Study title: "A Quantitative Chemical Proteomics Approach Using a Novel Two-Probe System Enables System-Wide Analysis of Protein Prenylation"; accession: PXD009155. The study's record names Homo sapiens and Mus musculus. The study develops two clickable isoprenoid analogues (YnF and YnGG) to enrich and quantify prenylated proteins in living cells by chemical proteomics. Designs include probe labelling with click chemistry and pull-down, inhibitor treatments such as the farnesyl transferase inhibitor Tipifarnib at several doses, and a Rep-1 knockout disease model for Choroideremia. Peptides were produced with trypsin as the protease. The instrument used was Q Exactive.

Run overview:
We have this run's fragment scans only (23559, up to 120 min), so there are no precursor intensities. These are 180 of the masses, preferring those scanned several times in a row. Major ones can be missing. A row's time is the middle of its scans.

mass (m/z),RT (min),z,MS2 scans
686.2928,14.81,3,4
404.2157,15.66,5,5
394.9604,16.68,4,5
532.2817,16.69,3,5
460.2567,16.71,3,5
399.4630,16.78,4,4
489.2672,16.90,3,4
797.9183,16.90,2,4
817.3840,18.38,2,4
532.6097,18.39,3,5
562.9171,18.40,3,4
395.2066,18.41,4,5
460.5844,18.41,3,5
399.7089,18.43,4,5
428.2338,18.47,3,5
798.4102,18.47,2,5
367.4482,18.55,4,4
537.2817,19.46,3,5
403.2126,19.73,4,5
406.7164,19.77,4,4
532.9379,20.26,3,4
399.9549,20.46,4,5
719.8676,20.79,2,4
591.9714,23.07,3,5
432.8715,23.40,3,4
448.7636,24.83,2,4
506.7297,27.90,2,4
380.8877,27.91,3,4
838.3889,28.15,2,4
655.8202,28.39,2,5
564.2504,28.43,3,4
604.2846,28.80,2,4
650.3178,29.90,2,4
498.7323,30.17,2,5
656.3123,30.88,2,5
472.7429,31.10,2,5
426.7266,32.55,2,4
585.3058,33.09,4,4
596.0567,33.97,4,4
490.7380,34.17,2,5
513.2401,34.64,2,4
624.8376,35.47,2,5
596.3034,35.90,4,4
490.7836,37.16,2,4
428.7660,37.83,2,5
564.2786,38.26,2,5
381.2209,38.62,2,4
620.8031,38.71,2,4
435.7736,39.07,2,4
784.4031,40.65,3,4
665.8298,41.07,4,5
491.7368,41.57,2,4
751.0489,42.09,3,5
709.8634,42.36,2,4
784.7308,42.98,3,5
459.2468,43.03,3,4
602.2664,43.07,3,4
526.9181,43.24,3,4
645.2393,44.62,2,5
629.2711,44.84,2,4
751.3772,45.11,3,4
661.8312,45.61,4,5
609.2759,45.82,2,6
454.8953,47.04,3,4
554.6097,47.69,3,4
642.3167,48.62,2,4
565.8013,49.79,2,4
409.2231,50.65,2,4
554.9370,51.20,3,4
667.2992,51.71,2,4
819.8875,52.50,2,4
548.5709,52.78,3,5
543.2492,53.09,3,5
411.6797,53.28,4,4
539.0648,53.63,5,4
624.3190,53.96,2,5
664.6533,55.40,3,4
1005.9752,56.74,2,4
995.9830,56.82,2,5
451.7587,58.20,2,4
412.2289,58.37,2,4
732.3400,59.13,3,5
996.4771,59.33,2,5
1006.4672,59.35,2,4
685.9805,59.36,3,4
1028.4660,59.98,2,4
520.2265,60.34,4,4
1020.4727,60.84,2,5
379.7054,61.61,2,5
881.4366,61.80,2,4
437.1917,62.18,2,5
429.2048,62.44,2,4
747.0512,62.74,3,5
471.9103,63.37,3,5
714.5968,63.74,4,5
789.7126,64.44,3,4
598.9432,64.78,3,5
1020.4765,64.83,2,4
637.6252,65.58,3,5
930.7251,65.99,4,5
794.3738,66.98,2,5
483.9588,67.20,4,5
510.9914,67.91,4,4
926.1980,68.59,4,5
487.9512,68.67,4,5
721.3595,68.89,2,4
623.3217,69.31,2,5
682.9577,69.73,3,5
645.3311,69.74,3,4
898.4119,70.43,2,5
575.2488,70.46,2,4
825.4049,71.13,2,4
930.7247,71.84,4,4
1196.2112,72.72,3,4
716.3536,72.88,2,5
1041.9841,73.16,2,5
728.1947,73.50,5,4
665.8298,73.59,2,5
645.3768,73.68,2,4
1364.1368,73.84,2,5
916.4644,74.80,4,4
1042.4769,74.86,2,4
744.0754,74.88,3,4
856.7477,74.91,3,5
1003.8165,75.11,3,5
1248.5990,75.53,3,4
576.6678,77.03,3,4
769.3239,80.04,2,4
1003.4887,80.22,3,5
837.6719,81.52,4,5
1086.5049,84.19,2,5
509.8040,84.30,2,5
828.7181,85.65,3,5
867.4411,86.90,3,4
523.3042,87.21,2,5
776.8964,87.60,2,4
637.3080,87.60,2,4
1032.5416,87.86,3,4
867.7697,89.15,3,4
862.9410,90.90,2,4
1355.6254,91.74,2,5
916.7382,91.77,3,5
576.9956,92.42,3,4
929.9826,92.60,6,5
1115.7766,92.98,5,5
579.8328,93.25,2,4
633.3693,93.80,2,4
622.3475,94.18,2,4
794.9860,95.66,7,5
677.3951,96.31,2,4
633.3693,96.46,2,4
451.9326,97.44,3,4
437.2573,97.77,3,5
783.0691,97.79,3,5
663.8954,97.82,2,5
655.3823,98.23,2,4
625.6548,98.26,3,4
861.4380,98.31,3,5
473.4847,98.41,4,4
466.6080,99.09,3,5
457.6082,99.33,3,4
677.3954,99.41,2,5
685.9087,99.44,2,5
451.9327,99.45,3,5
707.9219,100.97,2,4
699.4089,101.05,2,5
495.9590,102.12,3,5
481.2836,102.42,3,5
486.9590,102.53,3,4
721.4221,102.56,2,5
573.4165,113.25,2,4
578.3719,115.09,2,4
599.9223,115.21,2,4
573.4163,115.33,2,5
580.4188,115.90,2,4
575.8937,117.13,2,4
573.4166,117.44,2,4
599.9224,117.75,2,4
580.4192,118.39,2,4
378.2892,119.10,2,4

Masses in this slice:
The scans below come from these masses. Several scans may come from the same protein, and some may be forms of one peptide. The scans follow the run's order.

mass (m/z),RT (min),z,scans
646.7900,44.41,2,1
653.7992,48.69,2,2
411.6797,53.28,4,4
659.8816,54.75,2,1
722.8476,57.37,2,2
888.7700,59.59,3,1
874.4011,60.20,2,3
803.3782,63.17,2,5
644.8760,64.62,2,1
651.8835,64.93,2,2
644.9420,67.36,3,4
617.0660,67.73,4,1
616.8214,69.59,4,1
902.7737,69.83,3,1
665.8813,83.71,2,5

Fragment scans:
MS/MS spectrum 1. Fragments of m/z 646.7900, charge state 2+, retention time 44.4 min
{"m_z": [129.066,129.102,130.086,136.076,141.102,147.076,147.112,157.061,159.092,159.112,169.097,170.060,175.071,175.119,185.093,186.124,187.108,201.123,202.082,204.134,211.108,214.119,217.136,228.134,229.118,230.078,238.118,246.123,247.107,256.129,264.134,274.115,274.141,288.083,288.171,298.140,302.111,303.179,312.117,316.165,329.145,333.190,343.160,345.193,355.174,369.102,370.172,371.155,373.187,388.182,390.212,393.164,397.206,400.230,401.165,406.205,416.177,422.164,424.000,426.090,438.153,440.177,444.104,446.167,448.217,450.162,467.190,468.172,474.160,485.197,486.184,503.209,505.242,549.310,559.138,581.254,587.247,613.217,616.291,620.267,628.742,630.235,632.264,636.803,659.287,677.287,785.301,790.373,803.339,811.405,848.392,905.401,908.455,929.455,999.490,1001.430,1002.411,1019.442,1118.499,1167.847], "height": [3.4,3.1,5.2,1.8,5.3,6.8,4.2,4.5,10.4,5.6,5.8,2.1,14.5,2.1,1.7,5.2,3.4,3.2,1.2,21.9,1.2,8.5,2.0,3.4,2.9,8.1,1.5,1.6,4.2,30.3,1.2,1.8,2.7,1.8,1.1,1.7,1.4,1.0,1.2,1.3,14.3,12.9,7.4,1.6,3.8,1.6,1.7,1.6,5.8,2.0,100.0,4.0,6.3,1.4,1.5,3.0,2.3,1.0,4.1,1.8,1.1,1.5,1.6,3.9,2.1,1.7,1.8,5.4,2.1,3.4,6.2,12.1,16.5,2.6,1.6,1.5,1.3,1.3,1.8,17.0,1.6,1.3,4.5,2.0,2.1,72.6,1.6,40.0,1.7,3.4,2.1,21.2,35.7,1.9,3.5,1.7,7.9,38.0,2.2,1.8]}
Proposed peptide: SSVNDIGDDWK[+57.0215]
Assignment confidence: 55%
Could also be: SSVNDIGDD[+57.0215]WK (prob. 15%); something else (prob. 30%)
The fragments leave the site open.
Fragment annotation (first sequence):
- 204.13: y1 +K[+57.0215]
- 390.21: y2 +W
- 505.24: y3 +D
- 620.27: y4 +D
- 677.29: y5 +G
- 790.37: y6 +I
- 905.40: y7 +D
- 1019.44: y8 +N
- 1118.50: y9 +V
- 175.07: b2 +SS
- 274.14: b3 +V
- 388.18: b4 +N
- 503.21: b5 +D
- 616.29: b6 +I
- 186.12: y1-18
- 187.11: y1-17
- 373.19: y2-17
- 1001.43: y8-18
- 1002.41: y8-17
- 157.06: b2-18
- 256.13: b3-18
- 370.17: b4-18
- 371.16: b4-17
- 485.20: b5-18
- 486.18: b5-17
- 147.08: a2
- 201.12: DI-28 internal
- 202.08: ND-28 internal
- 214.12: VN internal
- 229.12: DI internal
- 230.08: ND internal
- 288.08: GDD internal
- 302.11: DW internal
- 329.15: VND internal
- 343.16: NDI internal
- 401.17: DIGD internal
- 416.18: SVND internal
- 474.16: GDDW internal
- 159.09: imm W

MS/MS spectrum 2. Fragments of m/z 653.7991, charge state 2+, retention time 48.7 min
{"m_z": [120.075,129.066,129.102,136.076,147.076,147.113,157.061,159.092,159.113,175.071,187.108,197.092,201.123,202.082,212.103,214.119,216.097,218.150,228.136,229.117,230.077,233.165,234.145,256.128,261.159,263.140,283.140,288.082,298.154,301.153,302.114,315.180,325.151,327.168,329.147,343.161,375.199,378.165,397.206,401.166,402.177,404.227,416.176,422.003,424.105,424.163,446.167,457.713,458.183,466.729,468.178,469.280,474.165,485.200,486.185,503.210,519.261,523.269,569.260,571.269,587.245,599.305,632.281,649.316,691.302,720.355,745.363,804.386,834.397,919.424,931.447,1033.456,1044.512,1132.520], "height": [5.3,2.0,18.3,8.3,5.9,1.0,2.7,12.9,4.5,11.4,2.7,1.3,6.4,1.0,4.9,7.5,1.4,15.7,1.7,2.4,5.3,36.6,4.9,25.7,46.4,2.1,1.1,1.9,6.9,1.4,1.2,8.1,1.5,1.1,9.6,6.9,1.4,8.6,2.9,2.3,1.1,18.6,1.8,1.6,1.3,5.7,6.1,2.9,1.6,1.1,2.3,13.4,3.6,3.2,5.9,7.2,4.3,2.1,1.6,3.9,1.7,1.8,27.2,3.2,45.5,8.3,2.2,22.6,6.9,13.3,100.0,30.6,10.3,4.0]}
Proposed peptide: SSVNDIGDDWKA
Assignment confidence: 99%
Could also be: n/a
Fragment annotation:
- 218.15: y2 +KA
- 404.23: y3 +W
- 519.26: y4 +D
- 691.30: y6 +GD
- 804.39: y7 +I
- 919.42: y8 +D
- 1033.46: y9 +N
- 1132.52: y10 +V
- 175.07: b2 +SS
- 503.21: b5 +VND
- 201.12: y2-17
- 157.06: b2-18
- 256.13: b3-18
- 485.20: b5-18
- 486.19: b5-17
- 147.08: a2
- 283.14: SVN-18 internal
- 288.08: GDD internal
- 301.15: SVN internal
- 329.15: VND internal
- 343.16: NDI internal
- 401.17: DIGD internal
- 416.18: SVND internal
- 474.17: GDDW internal
- 159.09: imm W

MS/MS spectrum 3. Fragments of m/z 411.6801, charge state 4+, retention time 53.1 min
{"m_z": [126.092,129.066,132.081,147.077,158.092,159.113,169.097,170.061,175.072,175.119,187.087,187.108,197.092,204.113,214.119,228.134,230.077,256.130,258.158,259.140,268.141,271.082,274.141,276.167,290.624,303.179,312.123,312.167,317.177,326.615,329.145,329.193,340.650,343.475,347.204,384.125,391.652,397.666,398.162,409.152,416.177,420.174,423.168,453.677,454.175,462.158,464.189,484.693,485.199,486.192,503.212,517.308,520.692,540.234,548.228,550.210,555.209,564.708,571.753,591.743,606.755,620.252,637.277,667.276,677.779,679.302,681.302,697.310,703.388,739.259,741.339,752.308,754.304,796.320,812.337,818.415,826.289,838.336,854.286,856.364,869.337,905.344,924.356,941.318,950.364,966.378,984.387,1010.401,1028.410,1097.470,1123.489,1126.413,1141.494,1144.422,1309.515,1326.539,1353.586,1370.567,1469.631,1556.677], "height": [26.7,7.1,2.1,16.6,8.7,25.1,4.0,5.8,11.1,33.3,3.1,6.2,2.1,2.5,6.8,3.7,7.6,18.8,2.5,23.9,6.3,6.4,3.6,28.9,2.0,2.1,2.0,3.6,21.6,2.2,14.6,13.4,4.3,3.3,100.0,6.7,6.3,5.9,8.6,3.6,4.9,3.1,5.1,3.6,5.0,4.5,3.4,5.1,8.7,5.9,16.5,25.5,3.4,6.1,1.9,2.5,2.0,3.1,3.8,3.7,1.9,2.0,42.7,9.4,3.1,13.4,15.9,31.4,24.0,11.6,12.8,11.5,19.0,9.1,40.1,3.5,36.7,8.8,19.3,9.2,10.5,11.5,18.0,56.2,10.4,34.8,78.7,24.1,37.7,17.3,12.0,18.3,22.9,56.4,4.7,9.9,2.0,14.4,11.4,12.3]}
Proposed peptide: none found

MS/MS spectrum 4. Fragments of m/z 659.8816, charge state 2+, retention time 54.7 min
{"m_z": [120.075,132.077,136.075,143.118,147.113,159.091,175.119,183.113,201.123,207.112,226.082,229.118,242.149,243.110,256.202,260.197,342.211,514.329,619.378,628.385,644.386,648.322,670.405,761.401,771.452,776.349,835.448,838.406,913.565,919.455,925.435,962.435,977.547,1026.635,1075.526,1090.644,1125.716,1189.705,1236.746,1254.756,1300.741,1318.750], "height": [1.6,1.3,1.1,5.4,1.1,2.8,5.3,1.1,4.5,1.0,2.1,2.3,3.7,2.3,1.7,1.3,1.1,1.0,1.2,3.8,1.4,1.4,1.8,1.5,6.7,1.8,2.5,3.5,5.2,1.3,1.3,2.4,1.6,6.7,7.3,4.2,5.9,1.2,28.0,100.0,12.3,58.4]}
Proposed peptide: EVLK[+14.0157]TM[+15.9949]WLLR
Assignment confidence: 40%
Could also be: something else (prob. 60%)
Fragment annotation:
- 175.12: y1 +R
- 835.45: y6
- 977.55: y7 +K[+14.0157]
- 1090.64: y8 +L
- 1189.71: y9 +V
- 229.12: b2 +EV
- 670.41: y5-64
- 771.45: y6-64
- 913.57: y7-64
- 1125.72: y9-64
- 201.12: a2
- 1318.75: precursor
- 159.09: imm W

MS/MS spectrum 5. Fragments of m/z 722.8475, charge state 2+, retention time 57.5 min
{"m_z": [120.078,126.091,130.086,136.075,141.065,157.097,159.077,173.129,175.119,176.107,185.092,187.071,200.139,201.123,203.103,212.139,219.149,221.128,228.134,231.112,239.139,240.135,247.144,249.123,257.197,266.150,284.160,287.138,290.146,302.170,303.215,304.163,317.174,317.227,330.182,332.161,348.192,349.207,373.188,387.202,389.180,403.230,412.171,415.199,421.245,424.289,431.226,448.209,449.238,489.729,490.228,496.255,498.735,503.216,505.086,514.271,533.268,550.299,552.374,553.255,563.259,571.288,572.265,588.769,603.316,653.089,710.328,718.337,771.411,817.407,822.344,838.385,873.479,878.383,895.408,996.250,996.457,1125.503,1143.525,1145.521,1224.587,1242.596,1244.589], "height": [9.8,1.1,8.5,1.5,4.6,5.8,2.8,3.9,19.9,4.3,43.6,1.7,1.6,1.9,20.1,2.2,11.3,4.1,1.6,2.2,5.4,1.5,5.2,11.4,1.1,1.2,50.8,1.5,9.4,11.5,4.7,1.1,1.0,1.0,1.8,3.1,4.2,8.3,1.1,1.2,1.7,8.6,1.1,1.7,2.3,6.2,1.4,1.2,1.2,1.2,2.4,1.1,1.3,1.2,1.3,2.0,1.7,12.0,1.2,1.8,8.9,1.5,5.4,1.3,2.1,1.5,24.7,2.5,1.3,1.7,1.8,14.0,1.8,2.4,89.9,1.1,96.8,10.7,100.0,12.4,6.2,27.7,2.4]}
Proposed peptide: TTVFTGQC[+57.0215]FIDR
Assignment confidence: 99%
Could also be: n/a
Fragment annotation:
- 175.12: y1 +R
- 290.15: y2 +D
- 403.23: y3 +I
- 550.30: y4 +F
- 710.33: y5 +C[+57.0215]
- 838.39: y6 +Q
- 448.21: y7^2 +G
- 996.46: y8 +T
- 498.74: y8^2
- 1143.53: y9 +F
- 572.27: y9^2
- 1242.60: y10 +V
- 203.10: b2 +TT
- 302.17: b3 +V
- 449.24: b4 +F
- 895.41: b8
- 533.27: y4-17
- 489.73: y8-18^2
- 1125.50: y9-18
- 563.26: y9-18^2
- 1224.59: y10-18
- 185.09: b2-18
- 284.16: b3-18
- 431.23: b4-18
- 718.34: b7-17
- 878.38: b8-17
- 421.25: a4
- 141.07: TG-18 internal
- 159.08: TG internal
- 173.13: TV-28 internal
- 201.12: TV internal
- 219.15: VF-28 internal
- 221.13: FT-28 internal
- 231.11: FT-18 internal
- 247.14: VF internal
- 249.12: FT internal
- 330.18: TVF-18 internal
- 348.19: TVF internal

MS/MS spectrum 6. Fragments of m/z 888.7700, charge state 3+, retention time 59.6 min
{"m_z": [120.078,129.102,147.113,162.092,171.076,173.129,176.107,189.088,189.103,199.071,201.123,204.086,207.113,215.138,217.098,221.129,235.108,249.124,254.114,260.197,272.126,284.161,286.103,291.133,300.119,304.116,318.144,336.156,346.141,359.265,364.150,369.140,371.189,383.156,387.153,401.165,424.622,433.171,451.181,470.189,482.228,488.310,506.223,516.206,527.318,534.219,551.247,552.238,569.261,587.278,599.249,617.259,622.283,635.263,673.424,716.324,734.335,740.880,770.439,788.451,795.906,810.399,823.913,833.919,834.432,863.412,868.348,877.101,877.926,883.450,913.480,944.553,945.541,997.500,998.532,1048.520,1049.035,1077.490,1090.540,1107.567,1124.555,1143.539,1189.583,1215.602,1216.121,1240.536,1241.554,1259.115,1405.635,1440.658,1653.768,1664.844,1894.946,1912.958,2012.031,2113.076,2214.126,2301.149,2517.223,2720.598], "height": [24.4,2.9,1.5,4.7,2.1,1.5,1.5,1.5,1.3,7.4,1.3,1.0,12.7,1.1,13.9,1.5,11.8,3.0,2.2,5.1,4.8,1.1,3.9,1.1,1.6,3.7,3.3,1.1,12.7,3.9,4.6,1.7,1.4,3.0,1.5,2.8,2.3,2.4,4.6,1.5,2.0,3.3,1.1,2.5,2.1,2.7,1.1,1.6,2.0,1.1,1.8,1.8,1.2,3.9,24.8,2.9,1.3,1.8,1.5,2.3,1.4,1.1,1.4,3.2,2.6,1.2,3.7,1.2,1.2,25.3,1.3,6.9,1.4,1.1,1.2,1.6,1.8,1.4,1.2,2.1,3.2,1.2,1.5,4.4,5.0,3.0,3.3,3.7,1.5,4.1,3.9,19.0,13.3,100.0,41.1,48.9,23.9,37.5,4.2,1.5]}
Proposed peptide: FSESTTVFTGQC[+57.0215]FIDRN[+0.9840]GKEVLK
Assignment confidence: 99%
Could also be: n/a
Fragment annotation:
- 147.11: y1 +K
- 260.20: y2 +L
- 359.27: y3 +V
- 488.31: y4 +E
- 673.42: y6 +GK
- 788.45: y7 +N[+0.9840]
- 944.55: y8 +R
- 1664.84: y14
- 883.45: y15^2 +T
- 1912.96: y16 +F
- 2012.03: y17 +V
- 2113.08: y18 +T
- 2214.13: y19 +T
- 1107.57: y19^2
- 2301.15: y20 +S
- 1215.60: y21^2 +E
- 2517.22: y22 +S
- 1259.12: y22^2
- 235.11: b2 +FS
- 364.15: b3 +E
- 451.18: b4 +S
- 129.10: y1-18
- 770.44: y7-18
- 795.91: y13-17^2
- 823.91: y14-18^2
- 1894.95: y16-18
- 1048.52: y18-17^2
- 217.10: b2-18
- 346.14: b3-18
- 433.17: b4-18
- 534.22: b5-18
- 635.26: b6-18
- 734.34: b7-18
- 207.11: a2
- 336.16: a3
- 171.08: ST-18 internal
- 173.13: TV-28 internal
- 189.09: ST internal
- 201.12: TV internal
- 221.13: FT-28 internal
- 249.12: FT internal
- 286.10: SES-18 internal
- 304.12: SES internal

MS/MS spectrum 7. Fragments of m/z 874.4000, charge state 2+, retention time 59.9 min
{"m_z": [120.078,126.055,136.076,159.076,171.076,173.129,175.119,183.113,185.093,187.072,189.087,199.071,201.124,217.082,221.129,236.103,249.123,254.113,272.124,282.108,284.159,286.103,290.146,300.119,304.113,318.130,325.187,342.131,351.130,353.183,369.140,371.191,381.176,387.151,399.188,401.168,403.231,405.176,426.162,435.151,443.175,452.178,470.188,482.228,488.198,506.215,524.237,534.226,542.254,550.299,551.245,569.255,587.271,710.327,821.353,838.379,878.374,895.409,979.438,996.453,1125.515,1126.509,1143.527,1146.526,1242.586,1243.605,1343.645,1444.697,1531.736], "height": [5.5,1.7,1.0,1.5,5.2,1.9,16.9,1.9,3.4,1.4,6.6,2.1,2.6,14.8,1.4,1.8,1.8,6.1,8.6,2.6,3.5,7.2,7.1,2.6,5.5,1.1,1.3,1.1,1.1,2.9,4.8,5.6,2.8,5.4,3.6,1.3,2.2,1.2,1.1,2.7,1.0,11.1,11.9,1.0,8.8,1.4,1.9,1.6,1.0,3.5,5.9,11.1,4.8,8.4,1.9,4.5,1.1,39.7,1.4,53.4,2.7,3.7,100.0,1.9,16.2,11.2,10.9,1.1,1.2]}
Compared with scan 5, this peptide measures about 303.11 Da heavier. The peaks in common include scan 5's y2, y3, y4, y5, y6, y8, y9 and y10. Moved by the same mass: scan 5's b2 to 506.22 (b5 here).
Proposed peptide: SESTTVFTGQC[+57.0215]FIDR
Assignment confidence: 99%
Could also be: n/a
Fragment annotation:
- 175.12: y1 +R
- 290.15: y2 +D
- 403.23: y3 +I
- 550.30: y4 +F
- 710.33: y5 +C[+57.0215]
- 838.38: y6 +Q
- 895.41: y7 +G
- 996.45: y8 +T
- 1143.53: y9 +F
- 1242.59: y10 +V
- 1343.65: y11 +T
- 1444.70: y12 +T
- 1531.74: y13 +S
- 217.08: b2 +SE
- 304.11: b3 +S
- 506.22: b5 +TT
- 821.35: y6-17
- 878.37: y7-17
- 979.44: y8-17
- 1125.52: y9-18
- 1126.51: y9-17
- 199.07: b2-18
- 286.10: b3-18
- 387.15: b4-18
- 488.20: b5-18
- 587.27: b6-18
- 189.09: a2
- 159.08: TG internal
- 173.13: TV-28 internal
- 183.11: TV-18 internal
- 201.12: TV internal
- 221.13: FT-28 internal
- 249.12: FT internal
- 300.12: EST-18 internal
- 318.13: EST internal

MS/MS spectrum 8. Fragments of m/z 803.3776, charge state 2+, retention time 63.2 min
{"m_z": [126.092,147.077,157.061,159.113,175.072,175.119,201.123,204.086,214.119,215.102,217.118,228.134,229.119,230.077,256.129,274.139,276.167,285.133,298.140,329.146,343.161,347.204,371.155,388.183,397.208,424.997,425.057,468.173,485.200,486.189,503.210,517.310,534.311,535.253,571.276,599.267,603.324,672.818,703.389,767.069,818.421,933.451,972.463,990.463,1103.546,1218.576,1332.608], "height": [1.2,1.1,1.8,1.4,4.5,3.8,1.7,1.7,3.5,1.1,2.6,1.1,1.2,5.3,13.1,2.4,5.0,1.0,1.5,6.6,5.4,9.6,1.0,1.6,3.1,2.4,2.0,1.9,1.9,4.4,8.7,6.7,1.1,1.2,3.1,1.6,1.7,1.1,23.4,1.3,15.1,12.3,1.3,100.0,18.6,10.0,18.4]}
Relative to scan 2, the neutral mass is about 299.16 Da heavier. Recurring here: scan 2's b2 and b5. Shifted by that mass: that scan's y2 to 517.31 (y4 here), y3 to 703.39 (y5 here), y4 to 818.42 (y6 here), y6 to 990.46 (y8 here), y7 to 1103.55 (y9 here).
Proposed peptide: SSVNDIGDDWK[+42.0106]ATR
Assignment confidence: 90%
Could also be: n/a
Fragment annotation:
- 175.12: y1 +R
- 276.17: y2 +T
- 347.20: y3 +A
- 517.31: y4 +K[+42.0106]
- 703.39: y5 +W
- 818.42: y6 +D
- 933.45: y7 +D
- 990.46: y8 +G
- 1103.55: y9 +I
- 1218.58: y10 +D
- 1332.61: y11 +N
- 175.07: b2 +SS
- 274.14: b3 +V
- 388.18: b4 +N
- 503.21: b5 +D
- 972.46: y8-18
- 157.06: b2-18
- 256.13: b3-18
- 371.16: b4-17
- 485.20: b5-18
- 486.19: b5-17
- 599.27: b6-17
- 147.08: a2
- 201.12: DI-28 internal
- 214.12: VN internal
- 229.12: DI internal
- 230.08: ND internal
- 329.15: VND internal
- 343.16: NDI internal
- 126.09: imm K(ac)-17

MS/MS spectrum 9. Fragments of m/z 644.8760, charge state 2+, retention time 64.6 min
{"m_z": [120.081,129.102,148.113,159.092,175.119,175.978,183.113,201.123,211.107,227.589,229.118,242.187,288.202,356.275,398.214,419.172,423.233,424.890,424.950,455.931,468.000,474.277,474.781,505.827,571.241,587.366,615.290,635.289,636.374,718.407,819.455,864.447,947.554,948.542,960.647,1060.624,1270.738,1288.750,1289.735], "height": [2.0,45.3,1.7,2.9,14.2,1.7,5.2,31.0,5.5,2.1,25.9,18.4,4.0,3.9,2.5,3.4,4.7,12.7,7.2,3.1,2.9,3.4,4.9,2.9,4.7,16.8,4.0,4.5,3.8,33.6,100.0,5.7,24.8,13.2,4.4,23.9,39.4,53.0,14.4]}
Proposed peptide: EVLKTMWLLR
Assignment confidence: 99%
Could also be: n/a
Fragment annotation:
- 175.12: y1 +R
- 288.20: y2 +L
- 587.37: y4 +WL
- 718.41: y5 +M
- 819.46: y6 +T
- 947.55: y7 +K
- 474.28: y7^2
- 1060.62: y8 +L
- 229.12: b2 +EV
- 211.11: b2-18
- 201.12: a2
- 1288.75: precursor
- 242.19: LK internal
- 419.17: TMW internal
- 159.09: imm W

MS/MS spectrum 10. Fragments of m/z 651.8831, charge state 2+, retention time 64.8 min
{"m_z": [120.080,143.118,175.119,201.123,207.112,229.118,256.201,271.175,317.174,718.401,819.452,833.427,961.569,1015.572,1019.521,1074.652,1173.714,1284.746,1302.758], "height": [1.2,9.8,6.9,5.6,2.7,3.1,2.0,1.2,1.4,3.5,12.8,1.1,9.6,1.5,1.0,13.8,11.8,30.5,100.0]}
Relative to scan 9, this peptide measures about 14.01 Da heavier. The peaks in common include scan 9's b2, y1, y5 and y6. Moved by the same mass: that scan's y7 to 961.57, y8 to 1074.65.
Proposed peptide: EVLK[+14.0157]TMWLLR
Assignment confidence: 90%
Could also be: n/a
Fragment annotation:
- 175.12: y1 +R
- 718.40: y5
- 819.45: y6 +T
- 961.57: y7 +K[+14.0157]
- 1074.65: y8 +L
- 1173.71: y9 +V
- 229.12: b2 +EV
- 1015.57: b8
- 271.18: y2-17
- 201.12: a2
- 1302.76: precursor

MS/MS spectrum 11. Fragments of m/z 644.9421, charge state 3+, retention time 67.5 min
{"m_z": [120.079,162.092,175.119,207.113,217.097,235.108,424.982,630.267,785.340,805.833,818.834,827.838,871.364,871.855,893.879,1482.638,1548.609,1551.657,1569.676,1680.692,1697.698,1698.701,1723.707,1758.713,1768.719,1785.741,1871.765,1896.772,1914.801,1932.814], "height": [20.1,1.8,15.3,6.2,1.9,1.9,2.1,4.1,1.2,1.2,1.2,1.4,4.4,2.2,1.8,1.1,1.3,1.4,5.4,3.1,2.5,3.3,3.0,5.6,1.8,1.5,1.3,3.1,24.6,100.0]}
Proposed peptide: FSESTTVFTGQC[+57.0215]FIDR with a calcium ion in place of two protons (+37.947 Da); the site is not settled
Assignment confidence: 40%
Could also be: something else (prob. 60%)
Fragment annotation:
- 175.12: y1 +R
- 1482.64: y12
- 1569.68: y13 +S
- 785.34: y13^2
- 1698.70: y14 +E
- 1785.74: y15 +S
- 235.11: b2 +FS
- 1758.71: b15
- 1551.66: y13-18
- 1680.69: y14-18
- 1768.72: y15-17
- 217.10: b2-18
- 207.11: a2
- 1932.81: precursor
- 120.08: imm F

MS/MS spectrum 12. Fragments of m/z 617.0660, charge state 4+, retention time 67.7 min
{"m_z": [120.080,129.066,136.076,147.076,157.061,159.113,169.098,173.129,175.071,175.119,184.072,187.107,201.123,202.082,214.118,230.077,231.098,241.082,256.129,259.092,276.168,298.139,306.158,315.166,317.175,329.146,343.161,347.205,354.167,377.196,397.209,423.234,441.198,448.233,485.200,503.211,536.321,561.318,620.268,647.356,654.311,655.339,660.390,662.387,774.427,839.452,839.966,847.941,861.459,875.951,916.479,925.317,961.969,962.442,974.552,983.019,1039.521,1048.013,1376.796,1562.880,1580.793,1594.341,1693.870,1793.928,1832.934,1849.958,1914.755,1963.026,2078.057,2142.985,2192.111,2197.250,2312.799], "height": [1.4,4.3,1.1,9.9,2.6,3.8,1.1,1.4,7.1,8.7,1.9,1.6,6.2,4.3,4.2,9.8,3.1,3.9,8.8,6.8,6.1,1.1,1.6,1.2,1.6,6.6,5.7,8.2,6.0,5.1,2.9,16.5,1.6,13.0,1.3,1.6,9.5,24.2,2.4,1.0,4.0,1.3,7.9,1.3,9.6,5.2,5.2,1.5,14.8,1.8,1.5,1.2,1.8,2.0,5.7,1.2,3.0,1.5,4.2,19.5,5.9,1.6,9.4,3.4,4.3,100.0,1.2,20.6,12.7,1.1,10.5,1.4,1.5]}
Compared with scan 2, this peptide measures about 1158.65 Da heavier. Recurring here: scan 2's b2 and b5. Shifted by that mass: scan 2's y2 to 1376.80 (y12 here), y3 to 1562.88 (y13 here), y6 to 1849.96 (y16 here), y7 to 1963.03 (y17 here), y8 to 2078.06 (y18 here).
Proposed peptide: SSVNDIGDDWKATRVGIN[+0.9840]IFTR
Assignment confidence: 90%
Could also be: n/a
Fragment annotation:
- 175.12: y1 +R
- 276.17: y2 +T
- 423.23: y3 +F
- 536.32: y4 +I
- 1376.80: y12
- 1562.88: y13 +W
- 839.45: y14^2 +D
- 1849.96: y16 +GD
- 1963.03: y17 +I
- 2078.06: y18 +D
- 1039.52: y18^2
- 2192.11: y19 +N
- 175.07: b2 +SS
- 503.21: b5 +VND
- 317.18: y5-18^2
- 1832.93: y16-17
- 916.48: y16-18^2
- 157.06: b2-18
- 256.13: b3-18
- 485.20: b5-18
- 147.08: a2
- 159.11: SV-28 internal
- 169.10: SV-18 internal
- 187.11: SV internal
- 202.08: ND-28 internal
- 214.12: VN internal
- 230.08: ND internal
- 329.15: VND internal
- 343.16: NDI internal
- 120.08: imm F

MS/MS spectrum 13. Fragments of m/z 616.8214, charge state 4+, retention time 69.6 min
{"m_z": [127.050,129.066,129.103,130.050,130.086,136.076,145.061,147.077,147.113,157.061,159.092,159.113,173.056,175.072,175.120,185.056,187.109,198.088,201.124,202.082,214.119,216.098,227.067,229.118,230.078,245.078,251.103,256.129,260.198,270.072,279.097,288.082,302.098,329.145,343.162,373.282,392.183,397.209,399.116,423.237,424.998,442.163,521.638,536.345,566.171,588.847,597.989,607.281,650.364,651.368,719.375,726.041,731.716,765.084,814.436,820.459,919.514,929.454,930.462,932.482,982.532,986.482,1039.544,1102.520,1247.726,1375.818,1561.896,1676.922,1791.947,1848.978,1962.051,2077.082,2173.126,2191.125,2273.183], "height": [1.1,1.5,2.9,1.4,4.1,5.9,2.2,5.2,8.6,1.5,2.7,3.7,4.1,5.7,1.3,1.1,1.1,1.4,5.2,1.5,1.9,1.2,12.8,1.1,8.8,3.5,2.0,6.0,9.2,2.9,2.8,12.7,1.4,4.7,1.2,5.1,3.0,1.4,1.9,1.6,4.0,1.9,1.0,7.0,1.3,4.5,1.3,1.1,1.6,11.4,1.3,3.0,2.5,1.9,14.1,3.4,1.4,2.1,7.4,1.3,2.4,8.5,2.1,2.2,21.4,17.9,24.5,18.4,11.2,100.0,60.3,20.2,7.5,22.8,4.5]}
Against scan 12, this peptide measures about 0.98 Da lighter. Shared peaks include that scan's b2, y1 and y3. Shifted by that mass: scan 12's y12 to 1375.82, y13 to 1561.90, y16 to 1848.98, y17 to 1962.05, y18 to 2077.08.
Proposed peptide: SSVNDIGDDWKATRVGINIFTR
Assignment confidence: 99%
Could also be: n/a
Fragment annotation:
- 175.12: y1 +R
- 423.24: y3 +FT
- 650.36: y5 +NI
- 820.46: y7 +GI
- 588.85: y10^2 +TRV
- 1247.73: y11 +A
- 1375.82: y12 +K
- 1561.90: y13 +W
- 1676.92: y14 +D
- 1791.95: y15 +D
- 597.99: y15^3
- 1848.98: y16 +G
- 1962.05: y17 +I
- 2077.08: y18 +D
- 2191.13: y19 +N
- 175.07: b2 +SS
- 2173.13: y19-18
- 2273.18: y20-17
- 157.06: b2-18
- 256.13: b3-18
- 147.08: a2
- 145.06: GD-28 internal
- 159.11: SV-28 internal
- 173.06: GD internal
- 187.11: SV internal
- 201.12: DI-28 internal
- 202.08: ND-28 internal
- 214.12: VN internal
- 229.12: DI internal
- 230.08: ND internal
- 288.08: GDD internal
- 329.15: VND internal
- 343.16: NDI internal
- 159.09: imm W

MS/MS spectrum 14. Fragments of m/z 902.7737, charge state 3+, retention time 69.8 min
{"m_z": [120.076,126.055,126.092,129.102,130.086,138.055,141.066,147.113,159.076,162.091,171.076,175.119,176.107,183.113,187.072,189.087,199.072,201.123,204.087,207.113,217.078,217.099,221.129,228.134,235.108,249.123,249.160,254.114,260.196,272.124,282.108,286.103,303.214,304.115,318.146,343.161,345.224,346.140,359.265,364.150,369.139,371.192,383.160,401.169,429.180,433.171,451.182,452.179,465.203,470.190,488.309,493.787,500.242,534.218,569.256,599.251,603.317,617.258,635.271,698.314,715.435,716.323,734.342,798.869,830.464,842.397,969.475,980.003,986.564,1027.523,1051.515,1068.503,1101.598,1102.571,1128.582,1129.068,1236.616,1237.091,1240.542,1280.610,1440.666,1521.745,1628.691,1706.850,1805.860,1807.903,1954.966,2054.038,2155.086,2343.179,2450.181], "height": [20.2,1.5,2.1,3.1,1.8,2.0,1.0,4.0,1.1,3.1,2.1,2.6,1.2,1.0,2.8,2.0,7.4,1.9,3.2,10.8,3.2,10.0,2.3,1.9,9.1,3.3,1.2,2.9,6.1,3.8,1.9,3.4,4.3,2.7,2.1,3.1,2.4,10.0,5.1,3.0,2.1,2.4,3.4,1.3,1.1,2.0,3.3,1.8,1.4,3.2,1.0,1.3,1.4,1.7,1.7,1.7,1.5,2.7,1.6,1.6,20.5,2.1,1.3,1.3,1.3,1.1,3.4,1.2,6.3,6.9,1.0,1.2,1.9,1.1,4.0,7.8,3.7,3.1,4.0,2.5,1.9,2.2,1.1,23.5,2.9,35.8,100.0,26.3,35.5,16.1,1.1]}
Relative to scan 6, this peptide measures about 42.01 Da heavier. The peaks in common include that scan's b2, b3, b4, y1, y2, y3 and y4. Shifted by that mass: that scan's y7 to 830.46, y8 to 986.56, y14 to 1706.85, y16 to 1954.97, y17 to 2054.04.
Proposed peptide: FSESTTVFTGQC[+57.0215]FIDRNGK[+43.0058]EVLK
Assignment confidence: 85%
Could also be: something else (prob. 15%)
Fragment annotation:
- 147.11: y1 +K
- 260.20: y2 +L
- 359.27: y3 +V
- 488.31: y4 +E
- 830.46: y7 +NGK[+43.0058]
- 986.56: y8 +R
- 493.79: y8^2
- 1101.60: y9 +D
- 1706.85: y14
- 1807.90: y15 +T
- 1954.97: y16 +F
- 2054.04: y17 +V
- 1027.52: y17^2
- 2155.09: y18 +T
- 1128.58: y19^2 +T
- 2343.18: y20 +S
- 1236.62: y21^2 +E
- 235.11: b2 +FS
- 364.15: b3 +E
- 451.18: b4 +S
- 1280.61: b22^2
- 129.10: y1-18
- 130.09: y1-17
- 969.48: y16-17^2
- 217.10: b2-18
- 346.14: b3-18
- 433.17: b4-18
- 534.22: b5-18
- 635.27: b6-18
- 734.34: b7-18
- 207.11: a2
- 141.07: TG-18 internal
- 159.08: TG internal
- 171.08: ST-18 internal
- 183.11: TV-18 internal
- 189.09: ST internal
- 201.12: TV internal
- 221.13: FT-28 internal
- 249.12: FT internal
- 286.10: SES-18 internal
- 304.12: SES internal

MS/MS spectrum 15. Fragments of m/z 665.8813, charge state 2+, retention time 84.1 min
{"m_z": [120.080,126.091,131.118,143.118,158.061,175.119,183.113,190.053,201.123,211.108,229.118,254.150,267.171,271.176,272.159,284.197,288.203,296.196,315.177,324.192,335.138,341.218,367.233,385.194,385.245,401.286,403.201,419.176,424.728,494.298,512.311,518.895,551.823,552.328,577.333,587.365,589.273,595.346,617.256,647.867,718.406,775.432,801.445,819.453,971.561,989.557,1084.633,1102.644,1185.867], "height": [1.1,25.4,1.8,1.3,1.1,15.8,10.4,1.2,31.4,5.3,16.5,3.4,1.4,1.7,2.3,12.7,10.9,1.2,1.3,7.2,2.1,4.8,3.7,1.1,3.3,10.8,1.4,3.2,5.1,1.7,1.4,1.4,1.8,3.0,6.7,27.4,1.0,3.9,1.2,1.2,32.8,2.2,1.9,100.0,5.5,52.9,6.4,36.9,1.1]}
Relative to scan 9, the neutral mass is about 42.01 Da heavier. Shared peaks include scan 9's b2, y1, y2, y4, y5 and y6. Moved by the same mass: that scan's y7 to 989.56, y8 to 1102.64.
Proposed peptide: EVLK[+42.0106]TMWLLR
Assignment confidence: 90%
Could also be: n/a
Fragment annotation:
- 175.12: y1 +R
- 288.20: y2 +L
- 401.29: y3 +L
- 587.37: y4 +W
- 718.41: y5 +M
- 819.45: y6 +T
- 989.56: y7 +K[+42.0106]
- 1102.64: y8 +L
- 551.82: y8^2
- 229.12: b2 +EV
- 512.31: b4 +LK[+42.0106]
- 271.18: y2-17
- 801.45: y6-18
- 1084.63: y8-18
- 211.11: b2-18
- 324.19: b3-18
- 494.30: b4-18
- 595.35: b5-18
- 201.12: a2
- 254.15: K[+42.0106]T-18 internal
- 272.16: K[+42.0106]T internal
- 284.20: LK[+42.0106] internal
- 367.23: LK[+42.0106]T-18 internal
- 385.25: LK[+42.0106]T internal
- 403.20: K[+42.0106]TM internal
- 419.18: TMW internal
- 126.09: imm K(ac)-17
- 143.12: imm K(ac)

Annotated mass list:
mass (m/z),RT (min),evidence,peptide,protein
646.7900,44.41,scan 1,SSVNDIGDDWK[+57.0215] (uncertain),"AVD of Gallus gallus, a contaminant, if the peptide is right"
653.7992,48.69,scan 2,SSVNDIGDDWKA,"AVD of Gallus gallus, a contaminant"
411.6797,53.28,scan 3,unknown,-
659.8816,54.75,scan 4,EVLK[+14.0157]TM[+15.9949]WLLR (only a guess),"AVD of Gallus gallus, a contaminant, if the peptide is right"
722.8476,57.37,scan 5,TTVFTGQC[+57.0215]FIDR,"AVD of Gallus gallus, a contaminant"
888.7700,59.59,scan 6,FSESTTVFTGQC[+57.0215]FIDRN[+0.9840]GKEVLK,"AVD of Gallus gallus, a contaminant"
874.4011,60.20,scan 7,SESTTVFTGQC[+57.0215]FIDR,"AVD of Gallus gallus, a contaminant"
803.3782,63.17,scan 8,SSVNDIGDDWK[+42.0106]ATR,"AVD of Gallus gallus, a contaminant"
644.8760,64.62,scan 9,EVLKTMWLLR,"AVD of Gallus gallus, a contaminant"
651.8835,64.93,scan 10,EVLK[+14.0157]TMWLLR,"AVD of Gallus gallus, a contaminant"
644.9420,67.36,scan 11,"FSESTTVFTGQC[+57.0215]FIDR and a calcium ion in place of two protons (+37.947 Da), position not fixed by the fragments (only a guess)","AVD of Gallus gallus, a contaminant, if the peptide is right"
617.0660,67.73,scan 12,SSVNDIGDDWKATRVGIN[+0.9840]IFTR,"AVD of Gallus gallus, a contaminant"
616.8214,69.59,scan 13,SSVNDIGDDWKATRVGINIFTR,"AVD of Gallus gallus, a contaminant"
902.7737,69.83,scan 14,FSESTTVFTGQC[+57.0215]FIDRNGK[+43.0058]EVLK,"AVD of Gallus gallus, a contaminant"
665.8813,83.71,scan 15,EVLK[+42.0106]TMWLLR,"AVD of Gallus gallus, a contaminant"

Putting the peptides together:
- Scans 2, 5, 6, 7, 8, 9, 10, 12, 13, 14 and 15: 7 peptides of Avidin (AVD, P02701, Gallus gallus), a common contaminant. These scans cover residues 96-146 of its 152 residues. Scans 1, 4 and 11 may belong here too.